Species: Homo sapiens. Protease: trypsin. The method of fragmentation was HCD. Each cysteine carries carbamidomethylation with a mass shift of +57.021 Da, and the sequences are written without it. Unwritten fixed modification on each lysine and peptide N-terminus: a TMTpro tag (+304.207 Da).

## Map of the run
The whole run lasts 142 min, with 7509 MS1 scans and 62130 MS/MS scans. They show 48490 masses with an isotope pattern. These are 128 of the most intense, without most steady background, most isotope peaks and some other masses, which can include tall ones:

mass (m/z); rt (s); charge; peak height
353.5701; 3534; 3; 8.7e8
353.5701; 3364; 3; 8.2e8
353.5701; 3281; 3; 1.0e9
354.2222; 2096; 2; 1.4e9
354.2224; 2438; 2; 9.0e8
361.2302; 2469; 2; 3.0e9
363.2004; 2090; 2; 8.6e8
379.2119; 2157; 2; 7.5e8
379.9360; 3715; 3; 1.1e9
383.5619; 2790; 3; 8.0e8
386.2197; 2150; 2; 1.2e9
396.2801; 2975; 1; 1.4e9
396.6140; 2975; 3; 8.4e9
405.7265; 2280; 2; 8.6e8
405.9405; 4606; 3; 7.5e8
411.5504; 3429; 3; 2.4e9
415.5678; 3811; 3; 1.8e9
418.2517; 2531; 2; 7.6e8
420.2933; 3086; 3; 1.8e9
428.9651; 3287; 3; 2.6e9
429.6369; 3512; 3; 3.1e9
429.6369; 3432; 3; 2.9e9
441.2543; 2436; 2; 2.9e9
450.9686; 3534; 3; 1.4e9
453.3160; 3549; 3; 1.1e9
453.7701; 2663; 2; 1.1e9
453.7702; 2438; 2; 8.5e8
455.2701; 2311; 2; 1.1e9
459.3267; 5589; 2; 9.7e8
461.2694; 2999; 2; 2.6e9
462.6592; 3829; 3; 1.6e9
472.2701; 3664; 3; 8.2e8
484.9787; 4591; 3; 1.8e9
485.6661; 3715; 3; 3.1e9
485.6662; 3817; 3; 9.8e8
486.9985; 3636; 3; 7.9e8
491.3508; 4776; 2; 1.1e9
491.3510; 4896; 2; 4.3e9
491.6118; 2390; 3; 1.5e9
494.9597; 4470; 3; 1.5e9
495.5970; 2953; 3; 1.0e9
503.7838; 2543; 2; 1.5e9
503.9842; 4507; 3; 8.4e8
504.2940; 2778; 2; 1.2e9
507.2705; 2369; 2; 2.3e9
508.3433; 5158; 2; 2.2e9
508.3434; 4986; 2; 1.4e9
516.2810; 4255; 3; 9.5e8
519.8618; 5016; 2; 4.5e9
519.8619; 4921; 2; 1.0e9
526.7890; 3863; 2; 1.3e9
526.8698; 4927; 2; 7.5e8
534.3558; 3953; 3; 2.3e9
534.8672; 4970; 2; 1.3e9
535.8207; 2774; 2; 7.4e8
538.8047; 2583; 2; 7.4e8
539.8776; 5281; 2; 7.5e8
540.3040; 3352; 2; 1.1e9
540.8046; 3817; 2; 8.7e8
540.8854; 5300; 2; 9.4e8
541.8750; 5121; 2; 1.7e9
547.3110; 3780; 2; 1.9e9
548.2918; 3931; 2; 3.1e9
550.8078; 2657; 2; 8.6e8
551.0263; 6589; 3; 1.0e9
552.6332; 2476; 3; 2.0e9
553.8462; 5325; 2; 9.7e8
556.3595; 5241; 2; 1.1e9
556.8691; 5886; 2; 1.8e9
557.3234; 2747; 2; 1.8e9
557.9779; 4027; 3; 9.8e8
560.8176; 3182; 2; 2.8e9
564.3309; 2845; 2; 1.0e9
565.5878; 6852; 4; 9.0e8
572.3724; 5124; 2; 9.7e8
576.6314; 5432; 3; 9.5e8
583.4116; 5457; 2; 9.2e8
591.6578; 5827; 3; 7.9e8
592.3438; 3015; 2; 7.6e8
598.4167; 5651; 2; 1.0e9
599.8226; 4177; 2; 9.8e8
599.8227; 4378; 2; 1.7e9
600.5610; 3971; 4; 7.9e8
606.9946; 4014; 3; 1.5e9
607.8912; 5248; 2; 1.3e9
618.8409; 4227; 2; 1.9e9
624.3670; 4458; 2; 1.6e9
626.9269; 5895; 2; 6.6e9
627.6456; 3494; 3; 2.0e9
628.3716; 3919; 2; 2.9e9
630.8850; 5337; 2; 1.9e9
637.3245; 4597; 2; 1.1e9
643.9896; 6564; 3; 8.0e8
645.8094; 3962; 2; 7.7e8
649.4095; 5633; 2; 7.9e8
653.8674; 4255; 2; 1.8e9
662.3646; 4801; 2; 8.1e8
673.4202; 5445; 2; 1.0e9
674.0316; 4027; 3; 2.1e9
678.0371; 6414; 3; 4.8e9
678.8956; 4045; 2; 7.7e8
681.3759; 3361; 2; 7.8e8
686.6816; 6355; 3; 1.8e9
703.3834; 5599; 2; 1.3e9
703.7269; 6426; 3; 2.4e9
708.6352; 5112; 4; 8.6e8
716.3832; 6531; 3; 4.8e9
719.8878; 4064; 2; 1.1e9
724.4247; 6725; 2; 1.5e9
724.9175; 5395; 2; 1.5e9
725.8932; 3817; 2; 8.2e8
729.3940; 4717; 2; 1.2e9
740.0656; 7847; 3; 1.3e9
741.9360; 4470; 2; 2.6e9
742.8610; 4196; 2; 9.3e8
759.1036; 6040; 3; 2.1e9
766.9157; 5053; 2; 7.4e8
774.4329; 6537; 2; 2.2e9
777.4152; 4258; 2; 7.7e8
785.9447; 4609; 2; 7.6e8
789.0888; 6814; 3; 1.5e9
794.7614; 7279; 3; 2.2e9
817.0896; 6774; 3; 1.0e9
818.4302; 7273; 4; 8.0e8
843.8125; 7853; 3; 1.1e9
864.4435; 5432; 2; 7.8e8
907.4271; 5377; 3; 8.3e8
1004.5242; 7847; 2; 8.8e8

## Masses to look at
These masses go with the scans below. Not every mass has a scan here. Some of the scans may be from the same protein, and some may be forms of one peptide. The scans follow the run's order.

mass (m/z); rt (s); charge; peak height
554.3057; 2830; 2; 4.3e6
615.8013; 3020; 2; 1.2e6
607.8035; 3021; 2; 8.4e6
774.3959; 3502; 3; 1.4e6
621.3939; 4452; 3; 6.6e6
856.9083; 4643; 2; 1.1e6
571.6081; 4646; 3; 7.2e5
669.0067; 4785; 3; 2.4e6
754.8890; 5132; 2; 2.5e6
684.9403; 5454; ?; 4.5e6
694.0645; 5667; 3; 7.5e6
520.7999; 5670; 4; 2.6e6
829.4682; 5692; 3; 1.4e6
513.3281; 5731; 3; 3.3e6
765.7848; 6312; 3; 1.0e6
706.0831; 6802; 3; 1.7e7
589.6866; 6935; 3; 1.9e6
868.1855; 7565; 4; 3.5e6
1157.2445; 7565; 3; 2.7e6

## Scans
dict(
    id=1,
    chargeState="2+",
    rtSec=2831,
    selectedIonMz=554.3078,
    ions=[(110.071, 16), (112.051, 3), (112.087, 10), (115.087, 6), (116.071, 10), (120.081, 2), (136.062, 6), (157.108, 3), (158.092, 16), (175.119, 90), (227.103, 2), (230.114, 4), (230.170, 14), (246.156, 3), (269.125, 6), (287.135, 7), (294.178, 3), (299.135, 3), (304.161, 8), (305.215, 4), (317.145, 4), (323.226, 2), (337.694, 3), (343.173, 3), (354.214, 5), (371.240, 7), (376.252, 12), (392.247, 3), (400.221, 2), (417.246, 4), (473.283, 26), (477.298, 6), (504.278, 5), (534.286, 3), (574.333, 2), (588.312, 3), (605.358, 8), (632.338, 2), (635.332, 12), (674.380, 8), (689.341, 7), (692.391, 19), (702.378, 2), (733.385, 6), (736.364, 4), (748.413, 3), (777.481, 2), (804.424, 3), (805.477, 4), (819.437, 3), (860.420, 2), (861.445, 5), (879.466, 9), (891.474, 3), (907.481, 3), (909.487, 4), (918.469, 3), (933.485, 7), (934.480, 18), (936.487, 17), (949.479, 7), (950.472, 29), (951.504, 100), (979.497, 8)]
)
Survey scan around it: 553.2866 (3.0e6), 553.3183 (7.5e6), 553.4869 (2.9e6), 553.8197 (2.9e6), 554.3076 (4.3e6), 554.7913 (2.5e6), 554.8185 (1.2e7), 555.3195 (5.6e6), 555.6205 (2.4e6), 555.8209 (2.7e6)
Assigned peaks: [(175.12, "y1"), (246.16, "y2"), (473.28, "y4"), (588.31, "y5"), (635.33, "b4"), (748.41, "b5"), (157.11, "y1-H2O"), (158.09, "y1-NH3"), (343.17, "y3-NH3"), (112.09, "imm. R-NH3"), (305.22, "cleaved tag")]
Sequence: GSADLNAR, 0.99
Source protein: E3 ubiquitin-protein ligase MIB1 (MIB1, Q86YT6)

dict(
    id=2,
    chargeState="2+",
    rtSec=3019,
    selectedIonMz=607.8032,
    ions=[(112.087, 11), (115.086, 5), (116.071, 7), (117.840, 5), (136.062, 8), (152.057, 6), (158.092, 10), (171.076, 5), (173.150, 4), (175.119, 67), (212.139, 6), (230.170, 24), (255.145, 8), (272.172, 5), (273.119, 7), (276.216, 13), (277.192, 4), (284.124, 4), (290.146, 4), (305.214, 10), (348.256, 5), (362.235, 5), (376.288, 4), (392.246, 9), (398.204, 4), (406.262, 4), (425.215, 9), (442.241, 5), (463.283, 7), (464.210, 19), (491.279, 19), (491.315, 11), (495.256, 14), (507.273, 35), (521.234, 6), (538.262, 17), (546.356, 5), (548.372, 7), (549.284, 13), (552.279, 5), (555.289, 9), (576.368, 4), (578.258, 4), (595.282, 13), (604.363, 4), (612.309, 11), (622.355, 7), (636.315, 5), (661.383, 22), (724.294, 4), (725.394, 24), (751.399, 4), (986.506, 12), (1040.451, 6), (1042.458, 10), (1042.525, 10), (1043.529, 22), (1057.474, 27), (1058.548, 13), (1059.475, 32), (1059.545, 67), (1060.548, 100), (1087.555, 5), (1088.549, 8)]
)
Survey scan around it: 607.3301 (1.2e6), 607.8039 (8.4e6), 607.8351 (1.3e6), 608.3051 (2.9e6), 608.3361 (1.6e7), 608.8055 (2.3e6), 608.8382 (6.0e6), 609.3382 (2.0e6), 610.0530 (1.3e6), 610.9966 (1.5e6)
Assigned peaks: [(175.12, "y1"), (290.15, "y2"), (464.21, "y4"), (724.29, "y6"), (392.25, "b1"), (491.32, "b2"), (622.36, "b3"), (751.40, "b4"), (158.09, "y1-NH3"), (273.12, "y2-NH3"), (112.09, "imm. R-NH3"), (305.21, "cleaved tag")]
Sequence: SVMESSDR, 0.99
Source protein: Nucleoporin NUP35 (NUP35, Q8NFH5)

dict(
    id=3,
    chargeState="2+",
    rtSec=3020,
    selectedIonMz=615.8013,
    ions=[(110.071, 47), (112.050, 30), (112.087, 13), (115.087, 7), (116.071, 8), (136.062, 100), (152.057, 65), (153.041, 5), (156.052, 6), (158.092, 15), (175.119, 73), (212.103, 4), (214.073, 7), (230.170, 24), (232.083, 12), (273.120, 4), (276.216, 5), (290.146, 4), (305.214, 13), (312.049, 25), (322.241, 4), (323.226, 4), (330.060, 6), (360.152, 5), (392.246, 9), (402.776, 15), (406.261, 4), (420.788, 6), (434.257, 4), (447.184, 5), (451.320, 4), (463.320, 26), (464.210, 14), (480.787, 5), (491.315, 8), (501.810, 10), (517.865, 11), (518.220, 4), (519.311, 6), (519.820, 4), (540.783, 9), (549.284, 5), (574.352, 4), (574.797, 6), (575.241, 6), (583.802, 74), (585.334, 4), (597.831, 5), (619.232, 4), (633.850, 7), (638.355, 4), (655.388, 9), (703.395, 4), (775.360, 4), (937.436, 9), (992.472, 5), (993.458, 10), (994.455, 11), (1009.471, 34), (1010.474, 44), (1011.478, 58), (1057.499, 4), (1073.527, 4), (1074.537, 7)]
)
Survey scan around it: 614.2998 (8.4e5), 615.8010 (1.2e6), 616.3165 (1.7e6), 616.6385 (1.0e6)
Against scan 2, the neutral mass is about 16.00 Da heavier. Shared peaks include that scan's b1, b2, y1, y2 and y4. Shifted by that mass: scan 2's b3 to 638.36.
Assigned peaks: [(175.12, "y1"), (290.15, "y2"), (464.21, "y4"), (392.25, "b1"), (491.32, "b2"), (638.36, "b3"), (158.09, "y1-NH3"), (273.12, "y2-NH3"), (360.15, "y3-NH3"), (447.18, "y4-NH3"), (575.24, "y5-H2O"), (775.36, "y7-CH4SO"), (574.35, "b3-CH4SO"), (703.40, "b4-CH4SO"), (463.32, "a2"), (583.80, "prec-CH4SO++"), (112.09, "imm. R-NH3"), (305.21, "cleaved tag")]
Sequence: SVM[Oxidation]ESSDR, 0.99
Source protein: Nucleoporin NUP35 (NUP35, Q8NFH5)

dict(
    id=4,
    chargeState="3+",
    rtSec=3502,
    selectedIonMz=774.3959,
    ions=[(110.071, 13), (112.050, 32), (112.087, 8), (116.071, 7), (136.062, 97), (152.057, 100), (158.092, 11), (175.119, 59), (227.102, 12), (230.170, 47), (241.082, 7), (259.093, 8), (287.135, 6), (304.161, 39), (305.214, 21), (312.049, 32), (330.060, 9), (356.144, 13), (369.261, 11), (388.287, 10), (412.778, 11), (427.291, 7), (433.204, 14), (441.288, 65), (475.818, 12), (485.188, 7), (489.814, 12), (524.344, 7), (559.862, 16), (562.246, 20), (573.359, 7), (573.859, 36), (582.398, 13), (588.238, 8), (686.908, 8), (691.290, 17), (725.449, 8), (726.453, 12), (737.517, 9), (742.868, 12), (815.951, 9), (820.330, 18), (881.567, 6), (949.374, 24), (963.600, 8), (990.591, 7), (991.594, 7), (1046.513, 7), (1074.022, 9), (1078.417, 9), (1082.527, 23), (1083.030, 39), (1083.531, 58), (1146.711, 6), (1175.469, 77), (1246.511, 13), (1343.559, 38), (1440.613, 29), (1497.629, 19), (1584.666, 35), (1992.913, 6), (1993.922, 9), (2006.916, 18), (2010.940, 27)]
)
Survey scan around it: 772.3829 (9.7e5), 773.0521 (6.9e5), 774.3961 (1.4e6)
Assigned peaks: [(175.12, "y1"), (304.16, "y2"), (433.20, "y3"), (562.25, "y4"), (691.29, "y5"), (820.33, "y6"), (949.37, "y7"), (1078.42, "y8"), (1175.47, "y9"), (588.24, "y9++"), (1246.51, "y10"), (1343.56, "y11"), (1440.61, "y12"), (1497.63, "y13"), (1584.67, "y14"), (737.52, "b1"), (369.26, "b1++"), (412.78, "b2++"), (881.57, "b3"), (441.29, "b3++"), (489.81, "b4++"), (1146.71, "b6"), (573.86, "b6++"), (686.91, "b8++"), (815.95, "b10++"), (158.09, "y1-NH3"), (287.14, "y2-NH3"), (227.10, "int. PE"), (241.08, "int. EE-H2O"), (259.09, "int. EE"), (356.14, "int. PEE"), (485.19, "int. PEEE"), (112.09, "imm. R-NH3"), (305.21, "cleaved tag")]
Sequence: KSGPPAPEEEEEEER, 0.99
Source protein: Sister chromatid cohesion protein PDS5 homolog B (PDS5B, Q9NTI5)

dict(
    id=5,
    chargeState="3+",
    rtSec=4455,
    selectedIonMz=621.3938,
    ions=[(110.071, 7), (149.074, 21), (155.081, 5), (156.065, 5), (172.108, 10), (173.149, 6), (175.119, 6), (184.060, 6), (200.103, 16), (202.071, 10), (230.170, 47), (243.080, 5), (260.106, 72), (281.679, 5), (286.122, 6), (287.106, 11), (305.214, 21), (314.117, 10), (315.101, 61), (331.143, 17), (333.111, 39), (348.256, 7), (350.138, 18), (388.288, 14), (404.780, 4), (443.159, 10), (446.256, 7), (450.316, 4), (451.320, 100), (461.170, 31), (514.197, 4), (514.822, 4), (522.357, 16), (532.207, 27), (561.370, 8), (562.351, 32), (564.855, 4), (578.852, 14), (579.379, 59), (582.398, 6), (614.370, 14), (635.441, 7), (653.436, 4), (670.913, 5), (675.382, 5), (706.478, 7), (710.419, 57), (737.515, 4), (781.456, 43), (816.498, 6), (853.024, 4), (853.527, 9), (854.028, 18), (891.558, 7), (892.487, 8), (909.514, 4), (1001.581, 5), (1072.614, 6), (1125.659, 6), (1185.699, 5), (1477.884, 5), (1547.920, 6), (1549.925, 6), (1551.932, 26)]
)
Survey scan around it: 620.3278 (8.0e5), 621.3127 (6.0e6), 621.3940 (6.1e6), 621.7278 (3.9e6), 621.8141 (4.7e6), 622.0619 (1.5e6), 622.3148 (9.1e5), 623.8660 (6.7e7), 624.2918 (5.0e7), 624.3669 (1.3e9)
Assigned peaks: [(451.32, "y1"), (522.36, "y2"), (635.44, "y3"), (706.48, "y4"), (891.56, "y6"), (1125.66, "y8"), (737.52, "b1"), (404.78, "b2++"), (514.82, "b4++"), (578.85, "b5++"), (614.37, "b6++"), (670.91, "b7++"), (305.21, "cleaved tag")]
Sequence: KAYGQALAK, 0.99
Source protein: Transketolase (TKT, P29401)

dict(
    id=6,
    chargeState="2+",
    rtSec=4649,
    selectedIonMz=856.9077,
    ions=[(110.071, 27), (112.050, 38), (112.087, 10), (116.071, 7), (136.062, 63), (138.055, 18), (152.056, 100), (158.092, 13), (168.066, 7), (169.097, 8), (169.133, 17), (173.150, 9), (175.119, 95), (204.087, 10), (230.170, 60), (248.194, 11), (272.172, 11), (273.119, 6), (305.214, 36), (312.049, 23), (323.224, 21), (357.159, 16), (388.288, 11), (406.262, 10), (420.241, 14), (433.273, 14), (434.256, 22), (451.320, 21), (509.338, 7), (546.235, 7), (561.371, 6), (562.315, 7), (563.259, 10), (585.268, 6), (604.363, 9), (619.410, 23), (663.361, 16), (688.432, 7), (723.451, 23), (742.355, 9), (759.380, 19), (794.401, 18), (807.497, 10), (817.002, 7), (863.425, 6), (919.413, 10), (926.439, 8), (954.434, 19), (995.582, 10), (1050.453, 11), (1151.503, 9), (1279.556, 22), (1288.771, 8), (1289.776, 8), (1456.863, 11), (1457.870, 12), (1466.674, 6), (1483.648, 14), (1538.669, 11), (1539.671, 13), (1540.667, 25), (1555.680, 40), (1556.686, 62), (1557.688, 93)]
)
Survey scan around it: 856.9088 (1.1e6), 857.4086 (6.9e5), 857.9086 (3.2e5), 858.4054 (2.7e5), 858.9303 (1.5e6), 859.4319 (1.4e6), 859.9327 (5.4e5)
Assigned peaks: [(175.12, "y1"), (563.26, "y4"), (759.38, "y6"), (919.41, "y7"), (1050.45, "y8"), (1151.50, "y9"), (1279.56, "y10"), (434.26, "b1"), (562.32, "b2"), (663.36, "b3"), (794.40, "b4"), (954.43, "b5"), (158.09, "y1-NH3"), (273.12, "y2-NH3"), (546.24, "y4-NH3"), (742.36, "y6-NH3"), (406.26, "a1"), (926.44, "a5"), (357.16, "int. CPV"), (585.27, "int. PVCLD"), (112.09, "imm. R-NH3"), (305.21, "cleaved tag")]
Sequence: EQTMCPVCLDR, 0.99
Source protein: E3 ubiquitin-protein ligase MIB1 (MIB1, Q86YT6)

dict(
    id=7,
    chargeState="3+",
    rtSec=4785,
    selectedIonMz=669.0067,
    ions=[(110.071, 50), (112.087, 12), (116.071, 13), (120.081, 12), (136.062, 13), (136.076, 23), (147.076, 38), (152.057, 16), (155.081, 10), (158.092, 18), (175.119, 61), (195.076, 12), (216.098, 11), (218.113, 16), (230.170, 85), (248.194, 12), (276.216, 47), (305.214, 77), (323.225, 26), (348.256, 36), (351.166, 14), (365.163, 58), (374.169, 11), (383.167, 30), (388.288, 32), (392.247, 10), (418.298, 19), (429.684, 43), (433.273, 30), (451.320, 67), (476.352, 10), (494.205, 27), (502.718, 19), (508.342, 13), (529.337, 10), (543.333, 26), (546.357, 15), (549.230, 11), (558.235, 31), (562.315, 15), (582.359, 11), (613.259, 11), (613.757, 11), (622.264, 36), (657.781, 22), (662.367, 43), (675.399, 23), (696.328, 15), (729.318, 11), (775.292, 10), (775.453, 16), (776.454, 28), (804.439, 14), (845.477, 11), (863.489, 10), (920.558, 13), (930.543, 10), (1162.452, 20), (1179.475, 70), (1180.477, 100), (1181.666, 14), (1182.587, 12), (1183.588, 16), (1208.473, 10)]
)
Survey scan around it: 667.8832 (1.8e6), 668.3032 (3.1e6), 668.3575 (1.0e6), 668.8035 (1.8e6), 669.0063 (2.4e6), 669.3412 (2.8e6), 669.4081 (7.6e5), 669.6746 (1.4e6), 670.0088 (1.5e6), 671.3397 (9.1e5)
Assigned peaks: none
Sequence: no confident match

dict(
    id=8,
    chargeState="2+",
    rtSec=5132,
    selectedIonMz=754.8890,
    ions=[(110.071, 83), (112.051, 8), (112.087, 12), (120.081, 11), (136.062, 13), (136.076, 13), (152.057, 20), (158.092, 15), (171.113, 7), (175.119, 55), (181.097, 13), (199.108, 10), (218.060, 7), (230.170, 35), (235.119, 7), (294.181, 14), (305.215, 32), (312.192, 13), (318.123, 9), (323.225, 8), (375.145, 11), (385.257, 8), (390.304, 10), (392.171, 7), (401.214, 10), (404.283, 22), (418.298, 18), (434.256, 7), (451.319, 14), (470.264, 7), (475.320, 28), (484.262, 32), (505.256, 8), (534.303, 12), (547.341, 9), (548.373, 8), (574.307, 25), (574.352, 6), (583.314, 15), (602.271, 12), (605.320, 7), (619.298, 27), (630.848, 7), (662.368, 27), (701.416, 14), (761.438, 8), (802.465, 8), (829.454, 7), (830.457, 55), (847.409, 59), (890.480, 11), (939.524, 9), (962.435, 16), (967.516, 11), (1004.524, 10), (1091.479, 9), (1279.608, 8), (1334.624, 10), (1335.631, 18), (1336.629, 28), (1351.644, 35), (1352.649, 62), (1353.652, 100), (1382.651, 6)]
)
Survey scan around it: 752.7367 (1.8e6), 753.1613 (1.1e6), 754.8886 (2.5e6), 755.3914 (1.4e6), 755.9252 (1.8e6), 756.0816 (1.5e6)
Assigned peaks: [(175.12, "y1"), (392.17, "y3"), (505.26, "y4"), (619.30, "y5"), (847.41, "y7"), (962.44, "y8"), (1091.48, "y9"), (418.30, "b1"), (547.34, "b2"), (662.37, "b3"), (761.44, "b4"), (890.48, "b5"), (1004.52, "b6"), (158.09, "y1-NH3"), (318.12, "y2-NH3"), (375.15, "y3-NH3"), (602.27, "y5-NH3"), (390.30, "a1"), (112.09, "imm. R-NH3"), (305.22, "cleaved tag")]
Sequence: LEDVENLGCR, 0.99
Source protein: Anaphase-promoting complex subunit 7 (ANAPC7, Q9UJX3)

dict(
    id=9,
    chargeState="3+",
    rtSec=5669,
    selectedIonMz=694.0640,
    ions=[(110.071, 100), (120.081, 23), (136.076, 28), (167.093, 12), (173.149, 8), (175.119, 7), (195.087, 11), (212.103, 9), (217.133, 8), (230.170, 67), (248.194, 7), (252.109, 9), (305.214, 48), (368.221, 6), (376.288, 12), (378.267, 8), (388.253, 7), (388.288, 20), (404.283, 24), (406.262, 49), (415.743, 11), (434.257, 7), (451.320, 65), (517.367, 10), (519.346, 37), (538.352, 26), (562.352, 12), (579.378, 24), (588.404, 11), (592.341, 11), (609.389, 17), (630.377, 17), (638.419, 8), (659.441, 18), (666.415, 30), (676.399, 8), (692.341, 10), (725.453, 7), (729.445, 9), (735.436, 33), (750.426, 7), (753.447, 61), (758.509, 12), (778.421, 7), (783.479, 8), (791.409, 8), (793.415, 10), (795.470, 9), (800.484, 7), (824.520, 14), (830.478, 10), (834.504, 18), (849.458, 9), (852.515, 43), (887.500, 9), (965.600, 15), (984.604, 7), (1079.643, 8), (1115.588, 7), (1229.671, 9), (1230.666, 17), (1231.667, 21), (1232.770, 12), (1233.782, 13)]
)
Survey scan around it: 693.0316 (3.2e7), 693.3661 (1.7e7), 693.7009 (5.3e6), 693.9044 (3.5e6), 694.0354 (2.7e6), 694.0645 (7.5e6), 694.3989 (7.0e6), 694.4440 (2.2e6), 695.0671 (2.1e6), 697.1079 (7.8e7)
Assigned peaks: [(451.32, "y1"), (579.38, "y2"), (830.48, "y4"), (415.74, "y4++"), (887.50, "y5"), (1115.59, "y7"), (406.26, "b1"), (519.35, "b2"), (666.42, "b3"), (753.45, "b4"), (852.52, "b5"), (965.60, "b6"), (1079.64, "b7"), (562.35, "y2-NH3"), (676.40, "y3-NH3"), (735.44, "b4-H2O"), (834.50, "b5-H2O"), (378.27, "a1"), (638.42, "a3"), (725.45, "a4"), (824.52, "a5"), (167.09, "int. GH-CO"), (195.09, "int. GH"), (252.11, "int. HN"), (110.07, "imm. H"), (120.08, "imm. F"), (305.21, "cleaved tag")]
Sequence: TLFSVINNGHNQK, 0.99
Source protein: Sister chromatid cohesion protein PDS5 homolog B (PDS5B, Q9NTI5)

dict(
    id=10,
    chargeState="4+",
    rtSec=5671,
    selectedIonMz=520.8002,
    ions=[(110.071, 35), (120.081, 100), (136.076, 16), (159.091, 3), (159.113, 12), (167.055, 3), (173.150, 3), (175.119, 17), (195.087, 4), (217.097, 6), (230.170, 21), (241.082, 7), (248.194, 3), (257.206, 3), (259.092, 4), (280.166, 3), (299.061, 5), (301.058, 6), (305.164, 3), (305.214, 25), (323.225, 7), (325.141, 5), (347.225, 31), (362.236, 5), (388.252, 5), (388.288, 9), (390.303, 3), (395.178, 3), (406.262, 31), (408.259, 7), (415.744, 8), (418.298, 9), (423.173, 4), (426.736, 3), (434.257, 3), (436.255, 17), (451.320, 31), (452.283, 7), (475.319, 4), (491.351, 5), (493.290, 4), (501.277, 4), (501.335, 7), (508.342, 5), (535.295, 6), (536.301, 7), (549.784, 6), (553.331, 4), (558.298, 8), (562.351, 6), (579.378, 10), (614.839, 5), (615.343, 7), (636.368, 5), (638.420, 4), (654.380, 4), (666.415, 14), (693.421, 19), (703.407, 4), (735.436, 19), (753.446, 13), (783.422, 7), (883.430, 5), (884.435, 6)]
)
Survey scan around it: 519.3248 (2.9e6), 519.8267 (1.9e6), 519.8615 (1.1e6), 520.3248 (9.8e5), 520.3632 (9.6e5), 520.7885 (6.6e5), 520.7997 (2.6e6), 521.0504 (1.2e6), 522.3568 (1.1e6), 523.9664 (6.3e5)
The same neutral mass as scan 9, in a different charge state and at about the same time. The peaks in common include scan 9's b1, b3, b4, y1, y2 and y4++.
Assigned peaks: [(451.32, "y1"), (579.38, "y2"), (693.42, "y3"), (415.74, "y4++"), (501.28, "y6++"), (558.30, "y7++"), (614.84, "y8++"), (406.26, "b1"), (666.42, "b3"), (753.45, "b4"), (562.35, "y2-NH3"), (549.78, "y7-NH3++"), (501.34, "b2-H2O"), (735.44, "b4-H2O"), (491.35, "a2"), (638.42, "a3"), (195.09, "int. GH"), (423.17, "int. NNGH"), (110.07, "imm. H"), (120.08, "imm. F"), (305.21, "cleaved tag"), (615.34, "y8++ M+1")]
Sequence: TLFSVINNGHNQK, 0.99
Source protein: Sister chromatid cohesion protein PDS5 homolog B (PDS5B, Q9NTI5)

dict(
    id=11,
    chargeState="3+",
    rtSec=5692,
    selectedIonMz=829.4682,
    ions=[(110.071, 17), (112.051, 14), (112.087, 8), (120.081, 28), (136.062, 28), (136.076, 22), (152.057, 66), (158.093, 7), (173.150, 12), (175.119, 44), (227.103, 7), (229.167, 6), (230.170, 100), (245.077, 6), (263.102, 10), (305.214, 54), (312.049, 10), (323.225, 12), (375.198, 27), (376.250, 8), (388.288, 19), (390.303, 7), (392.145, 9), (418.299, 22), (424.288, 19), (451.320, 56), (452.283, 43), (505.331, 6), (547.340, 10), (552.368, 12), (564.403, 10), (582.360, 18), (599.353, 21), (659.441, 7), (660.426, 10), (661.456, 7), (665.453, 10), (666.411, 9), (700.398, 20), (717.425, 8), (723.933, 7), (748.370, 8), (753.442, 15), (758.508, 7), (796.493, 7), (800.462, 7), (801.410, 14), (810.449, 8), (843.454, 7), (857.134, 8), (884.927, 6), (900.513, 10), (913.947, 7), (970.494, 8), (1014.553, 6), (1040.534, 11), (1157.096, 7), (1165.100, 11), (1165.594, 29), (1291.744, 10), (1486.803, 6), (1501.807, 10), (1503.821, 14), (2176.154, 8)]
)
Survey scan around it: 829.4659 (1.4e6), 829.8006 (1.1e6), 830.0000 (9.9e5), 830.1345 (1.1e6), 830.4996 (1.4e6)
Assigned peaks: [(451.32, "y1"), (552.37, "y2"), (666.41, "y3"), (753.44, "y4"), (900.51, "y5"), (1014.55, "y6"), (723.93, "y7++"), (452.28, "b1"), (599.35, "b2"), (700.40, "b3"), (1040.53, "b6"), (810.45, "b4-H2O"), (424.29, "a1"), (120.08, "imm. F"), (305.21, "cleaved tag")]
Sequence: FFTQPDKNFSNTK, 0.99
Source protein: Sister chromatid cohesion protein PDS5 homolog B (PDS5B, Q9NTI5)

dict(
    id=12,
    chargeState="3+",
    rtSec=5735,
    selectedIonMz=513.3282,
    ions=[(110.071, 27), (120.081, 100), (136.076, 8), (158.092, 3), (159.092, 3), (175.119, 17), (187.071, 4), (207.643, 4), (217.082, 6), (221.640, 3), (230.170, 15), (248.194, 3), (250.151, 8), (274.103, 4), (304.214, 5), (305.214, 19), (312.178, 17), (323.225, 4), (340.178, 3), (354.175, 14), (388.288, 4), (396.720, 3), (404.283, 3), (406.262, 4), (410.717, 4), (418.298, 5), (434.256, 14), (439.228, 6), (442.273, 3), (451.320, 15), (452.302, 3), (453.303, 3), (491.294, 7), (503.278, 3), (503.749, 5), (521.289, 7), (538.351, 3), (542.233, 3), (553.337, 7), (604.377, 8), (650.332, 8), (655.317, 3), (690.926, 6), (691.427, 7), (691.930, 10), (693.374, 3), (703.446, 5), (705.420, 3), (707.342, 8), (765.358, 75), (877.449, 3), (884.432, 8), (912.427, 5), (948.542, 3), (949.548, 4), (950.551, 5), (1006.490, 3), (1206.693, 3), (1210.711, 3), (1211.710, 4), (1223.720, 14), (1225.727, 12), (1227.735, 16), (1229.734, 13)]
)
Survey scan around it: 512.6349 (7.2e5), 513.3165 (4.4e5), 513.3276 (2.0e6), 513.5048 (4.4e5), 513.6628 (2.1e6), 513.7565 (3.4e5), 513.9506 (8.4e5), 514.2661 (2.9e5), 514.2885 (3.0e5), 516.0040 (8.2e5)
Assigned peaks: [(451.32, "y1"), (304.21, "y2++"), (491.29, "b1"), (604.38, "b2"), (703.45, "b3"), (705.42, "y3-NH3"), (159.09, "imm. W"), (305.21, "cleaved tag")]
Sequence: WLVIDRK, 0.90
Source protein: Acyl-CoA 6-desaturase (FADS2, O95864) (or a close relative)

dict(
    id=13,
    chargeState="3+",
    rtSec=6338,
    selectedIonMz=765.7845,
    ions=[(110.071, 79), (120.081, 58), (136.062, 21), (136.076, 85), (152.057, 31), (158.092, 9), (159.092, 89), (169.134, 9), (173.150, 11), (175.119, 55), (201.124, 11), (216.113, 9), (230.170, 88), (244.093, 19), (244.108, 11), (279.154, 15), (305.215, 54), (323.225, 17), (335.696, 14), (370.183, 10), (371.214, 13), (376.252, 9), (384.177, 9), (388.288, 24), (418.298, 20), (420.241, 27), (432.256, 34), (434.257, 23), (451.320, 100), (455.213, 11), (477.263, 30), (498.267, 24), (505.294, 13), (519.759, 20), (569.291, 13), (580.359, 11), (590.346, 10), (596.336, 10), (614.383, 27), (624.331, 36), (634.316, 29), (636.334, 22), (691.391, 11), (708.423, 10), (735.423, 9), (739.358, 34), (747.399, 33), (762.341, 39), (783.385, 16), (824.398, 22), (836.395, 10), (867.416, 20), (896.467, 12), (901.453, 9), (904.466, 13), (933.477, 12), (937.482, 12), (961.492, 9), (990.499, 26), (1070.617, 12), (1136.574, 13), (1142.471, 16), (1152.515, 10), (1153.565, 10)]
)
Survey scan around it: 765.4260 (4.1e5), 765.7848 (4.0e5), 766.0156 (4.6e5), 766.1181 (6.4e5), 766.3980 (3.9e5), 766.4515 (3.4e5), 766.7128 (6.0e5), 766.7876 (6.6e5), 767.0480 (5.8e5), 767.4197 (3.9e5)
Assigned peaks: [(451.32, "y1"), (434.26, "b1"), (505.29, "b2"), (636.33, "b3"), (824.40, "b5"), (937.48, "b6"), (1136.57, "b8"), (990.50, "b7-H2O"), (136.08, "imm. Y"), (305.22, "cleaved tag")]
Sequence: EAMMGLAQLYKK, 0.50 / EAMMGLAQIYKK, 0.50
Source protein: Sister chromatid cohesion protein PDS5 homolog B (PDS5B, Q9NTI5) (or a close relative)

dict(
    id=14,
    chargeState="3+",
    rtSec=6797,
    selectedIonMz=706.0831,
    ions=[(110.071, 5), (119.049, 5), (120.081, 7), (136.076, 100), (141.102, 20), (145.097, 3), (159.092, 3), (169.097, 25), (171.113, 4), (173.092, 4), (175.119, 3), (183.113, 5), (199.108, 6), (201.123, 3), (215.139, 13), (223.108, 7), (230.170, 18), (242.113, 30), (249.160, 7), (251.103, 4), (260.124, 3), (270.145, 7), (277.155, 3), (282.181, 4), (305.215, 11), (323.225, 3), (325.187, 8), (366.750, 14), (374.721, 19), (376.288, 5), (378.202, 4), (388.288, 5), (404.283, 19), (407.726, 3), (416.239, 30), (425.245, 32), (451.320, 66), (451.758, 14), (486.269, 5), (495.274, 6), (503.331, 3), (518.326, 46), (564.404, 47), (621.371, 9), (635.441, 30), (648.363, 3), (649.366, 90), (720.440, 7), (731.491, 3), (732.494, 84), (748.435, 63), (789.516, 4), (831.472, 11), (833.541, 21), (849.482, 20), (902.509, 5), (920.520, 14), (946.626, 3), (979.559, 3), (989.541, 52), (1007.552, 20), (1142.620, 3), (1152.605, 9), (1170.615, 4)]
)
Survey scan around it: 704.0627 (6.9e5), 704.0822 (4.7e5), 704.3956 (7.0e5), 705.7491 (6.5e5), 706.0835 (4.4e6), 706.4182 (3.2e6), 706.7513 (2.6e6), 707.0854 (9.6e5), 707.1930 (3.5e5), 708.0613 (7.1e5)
Assigned peaks: [(451.32, "y1"), (564.40, "y2"), (635.44, "y3"), (732.49, "y4"), (366.75, "y4++"), (833.54, "y5"), (946.63, "y6"), (404.28, "b1"), (518.33, "b2"), (649.37, "b3"), (748.44, "b4"), (849.48, "b5"), (920.52, "b6"), (1007.55, "b7"), (1170.62, "b8"), (831.47, "b5-H2O"), (902.51, "b6-H2O"), (989.54, "b7-H2O"), (1152.61, "b8-H2O"), (376.29, "a1"), (621.37, "a3"), (720.44, "a4"), (979.56, "a7"), (1142.62, "a8"), (141.10, "int. PA-CO"), (145.10, "int. TA-CO"), (169.10, "int. PA"), (171.11, "int. TP-CO"), (173.09, "int. TA"), (183.11, "int. VT-H2O"), (199.11, "int. TP"), (201.12, "int. VT"), (215.14, "int. IT"), (223.11, "int. SY-CO"), (242.11, "int. TAS-H2O"), (249.16, "int. YI-CO"), (251.10, "int. SY"), (260.12, "int. TAS"), (270.15, "int. TPA"), (277.16, "int. YI"), (282.18, "int. PAL"), (378.20, "int. YIT"), (136.08, "imm. Y"), (305.22, "cleaved tag")]
Sequence: VNMVTASYITPALK, 0.99
Source protein: Alpha-aminoadipic semialdehyde synthase, mitochondrial (AASS, Q9UDR5)

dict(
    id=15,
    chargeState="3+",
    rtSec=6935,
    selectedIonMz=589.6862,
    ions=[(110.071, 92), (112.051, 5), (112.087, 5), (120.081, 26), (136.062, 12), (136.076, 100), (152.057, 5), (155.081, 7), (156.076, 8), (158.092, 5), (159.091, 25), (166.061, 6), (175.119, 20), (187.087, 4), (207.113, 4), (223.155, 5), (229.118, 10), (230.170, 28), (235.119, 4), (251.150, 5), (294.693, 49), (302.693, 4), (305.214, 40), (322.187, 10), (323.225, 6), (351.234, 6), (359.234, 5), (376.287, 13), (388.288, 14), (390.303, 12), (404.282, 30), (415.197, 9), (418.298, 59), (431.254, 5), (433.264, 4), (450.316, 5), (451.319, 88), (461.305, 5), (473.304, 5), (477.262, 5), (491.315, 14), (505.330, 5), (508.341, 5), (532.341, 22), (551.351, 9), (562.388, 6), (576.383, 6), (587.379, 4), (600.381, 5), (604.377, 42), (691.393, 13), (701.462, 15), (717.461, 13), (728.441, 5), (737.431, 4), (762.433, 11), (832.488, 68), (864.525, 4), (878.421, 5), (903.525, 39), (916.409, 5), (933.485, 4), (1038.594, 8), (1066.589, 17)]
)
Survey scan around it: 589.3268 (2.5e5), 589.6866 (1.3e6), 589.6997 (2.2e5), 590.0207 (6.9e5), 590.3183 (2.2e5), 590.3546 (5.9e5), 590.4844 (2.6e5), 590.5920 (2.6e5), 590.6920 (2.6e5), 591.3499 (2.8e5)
Assigned peaks: [(451.32, "y1"), (294.69, "y2++"), (701.46, "y3"), (351.23, "y3++"), (864.53, "y4"), (418.30, "b1"), (604.38, "b2"), (717.46, "b3"), (832.49, "b4"), (903.53, "b5"), (1066.59, "b6"), (390.30, "a1"), (576.38, "a2"), (1038.59, "a6"), (223.16, "int. LH-CO"), (229.12, "int. LD"), (251.15, "int. LH"), (415.20, "int. WLD"), (110.07, "imm. H"), (136.08, "imm. Y"), (159.09, "imm. W"), (305.21, "cleaved tag")]
Sequence: LWLDAYLHK, 0.99
Source protein: Acyl-CoA 6-desaturase (FADS2, O95864)

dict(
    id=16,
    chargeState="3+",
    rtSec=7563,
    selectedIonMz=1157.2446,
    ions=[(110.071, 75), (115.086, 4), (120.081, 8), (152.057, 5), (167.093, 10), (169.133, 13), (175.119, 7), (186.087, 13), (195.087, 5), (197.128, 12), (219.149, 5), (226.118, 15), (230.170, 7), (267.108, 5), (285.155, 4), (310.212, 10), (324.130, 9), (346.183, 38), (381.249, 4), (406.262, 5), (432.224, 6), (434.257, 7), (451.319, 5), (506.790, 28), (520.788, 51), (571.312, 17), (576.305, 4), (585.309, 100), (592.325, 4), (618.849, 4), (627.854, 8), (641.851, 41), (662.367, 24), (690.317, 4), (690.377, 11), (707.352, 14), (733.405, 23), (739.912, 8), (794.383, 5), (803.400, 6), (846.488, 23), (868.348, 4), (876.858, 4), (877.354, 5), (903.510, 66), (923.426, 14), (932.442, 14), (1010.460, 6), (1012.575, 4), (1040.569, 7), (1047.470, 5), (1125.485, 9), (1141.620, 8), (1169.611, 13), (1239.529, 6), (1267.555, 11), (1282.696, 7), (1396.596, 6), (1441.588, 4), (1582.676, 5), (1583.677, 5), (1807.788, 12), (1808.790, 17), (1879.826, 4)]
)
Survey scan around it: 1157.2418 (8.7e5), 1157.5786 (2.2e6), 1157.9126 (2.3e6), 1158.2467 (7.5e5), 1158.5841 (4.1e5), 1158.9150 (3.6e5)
Assigned peaks: [(175.12, "y1"), (346.18, "y3"), (690.32, "y6"), (803.40, "y7"), (932.44, "y8"), (1047.47, "y9"), (1267.56, "y11"), (1396.60, "y12"), (1582.68, "y13"), (1807.79, "y15"), (434.26, "b1"), (662.37, "b3"), (733.41, "b4"), (846.49, "b5"), (903.51, "b6"), (1040.57, "b7"), (520.79, "b7++"), (1169.61, "b8"), (585.31, "b8++"), (1282.70, "b9"), (641.85, "b9++"), (690.38, "b10++"), (739.91, "b11++"), (576.31, "b8-H2O++"), (406.26, "a1"), (1012.58, "a7"), (1141.62, "a8"), (167.09, "int. GH-CO"), (169.13, "int. PV-CO"), (195.09, "int. GH"), (197.13, "int. PV"), (226.12, "int. PQ"), (267.11, "int. HE"), (310.21, "int. LPV"), (324.13, "int. GHE"), (381.25, "int. PVLA"), (110.07, "imm. H"), (1583.68, "y13 M+1"), (1808.79, "y15 M+1")]
Sequence: ELDALGHELPVLAPQWEGYDELQTDGNR, 0.99
Source protein: BH3-interacting domain death agonist (BID, P55957)

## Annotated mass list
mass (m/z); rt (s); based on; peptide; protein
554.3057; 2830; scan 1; GSADLNAR; MIB1
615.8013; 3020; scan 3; SVM[Oxidation]ESSDR; NUP35
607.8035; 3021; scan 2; SVMESSDR; NUP35
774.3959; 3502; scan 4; KSGPPAPEEEEEEER; PDS5B
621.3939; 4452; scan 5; KAYGQALAK; TKT
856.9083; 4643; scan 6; EQTMCPVCLDR; MIB1
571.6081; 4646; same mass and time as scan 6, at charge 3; EQTMCPVCLDR; MIB1
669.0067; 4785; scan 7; unknown; -
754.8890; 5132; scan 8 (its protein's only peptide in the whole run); LEDVENLGCR; ANAPC7 (rests on one peptide)
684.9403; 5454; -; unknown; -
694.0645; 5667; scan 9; TLFSVINNGHNQK; PDS5B
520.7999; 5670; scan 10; TLFSVINNGHNQK; PDS5B
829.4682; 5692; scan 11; FFTQPDKNFSNTK; PDS5B
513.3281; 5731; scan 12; WLVIDRK; FADS2 (or a close relative)
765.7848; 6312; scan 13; EAMMGLAQLYKK (I or L uncertain); PDS5B (or a close relative)
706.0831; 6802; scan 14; VNMVTASYITPALK; AASS
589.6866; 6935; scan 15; LWLDAYLHK; FADS2
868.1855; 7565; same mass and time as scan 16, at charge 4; ELDALGHELPVLAPQWEGYDELQTDGNR; BID
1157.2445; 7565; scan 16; ELDALGHELPVLAPQWEGYDELQTDGNR; BID

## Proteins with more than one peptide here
- Scans 1 and 6: 2 peptides of E3 ubiquitin-protein ligase MIB1 (MIB1, Q86YT6). These scans cover residues 519-526 and 959-969 of its 1006 residues.
- Scans 4, 9, 10, 11 and 13: 4 peptides of Sister chromatid cohesion protein PDS5 homolog B (PDS5B, Q9NTI5). These scans cover residues 160-172, 407-418, 1097-1109 and 1318-1332 of its 1447 residues. 1 of the peptides could also come from a close relative.
- Scans 12 and 15: 2 peptides of Acyl-CoA 6-desaturase (FADS2, O95864). These scans cover residues 36-42 and 436-444 of its 444 residues. 1 of the peptides could also come from a close relative.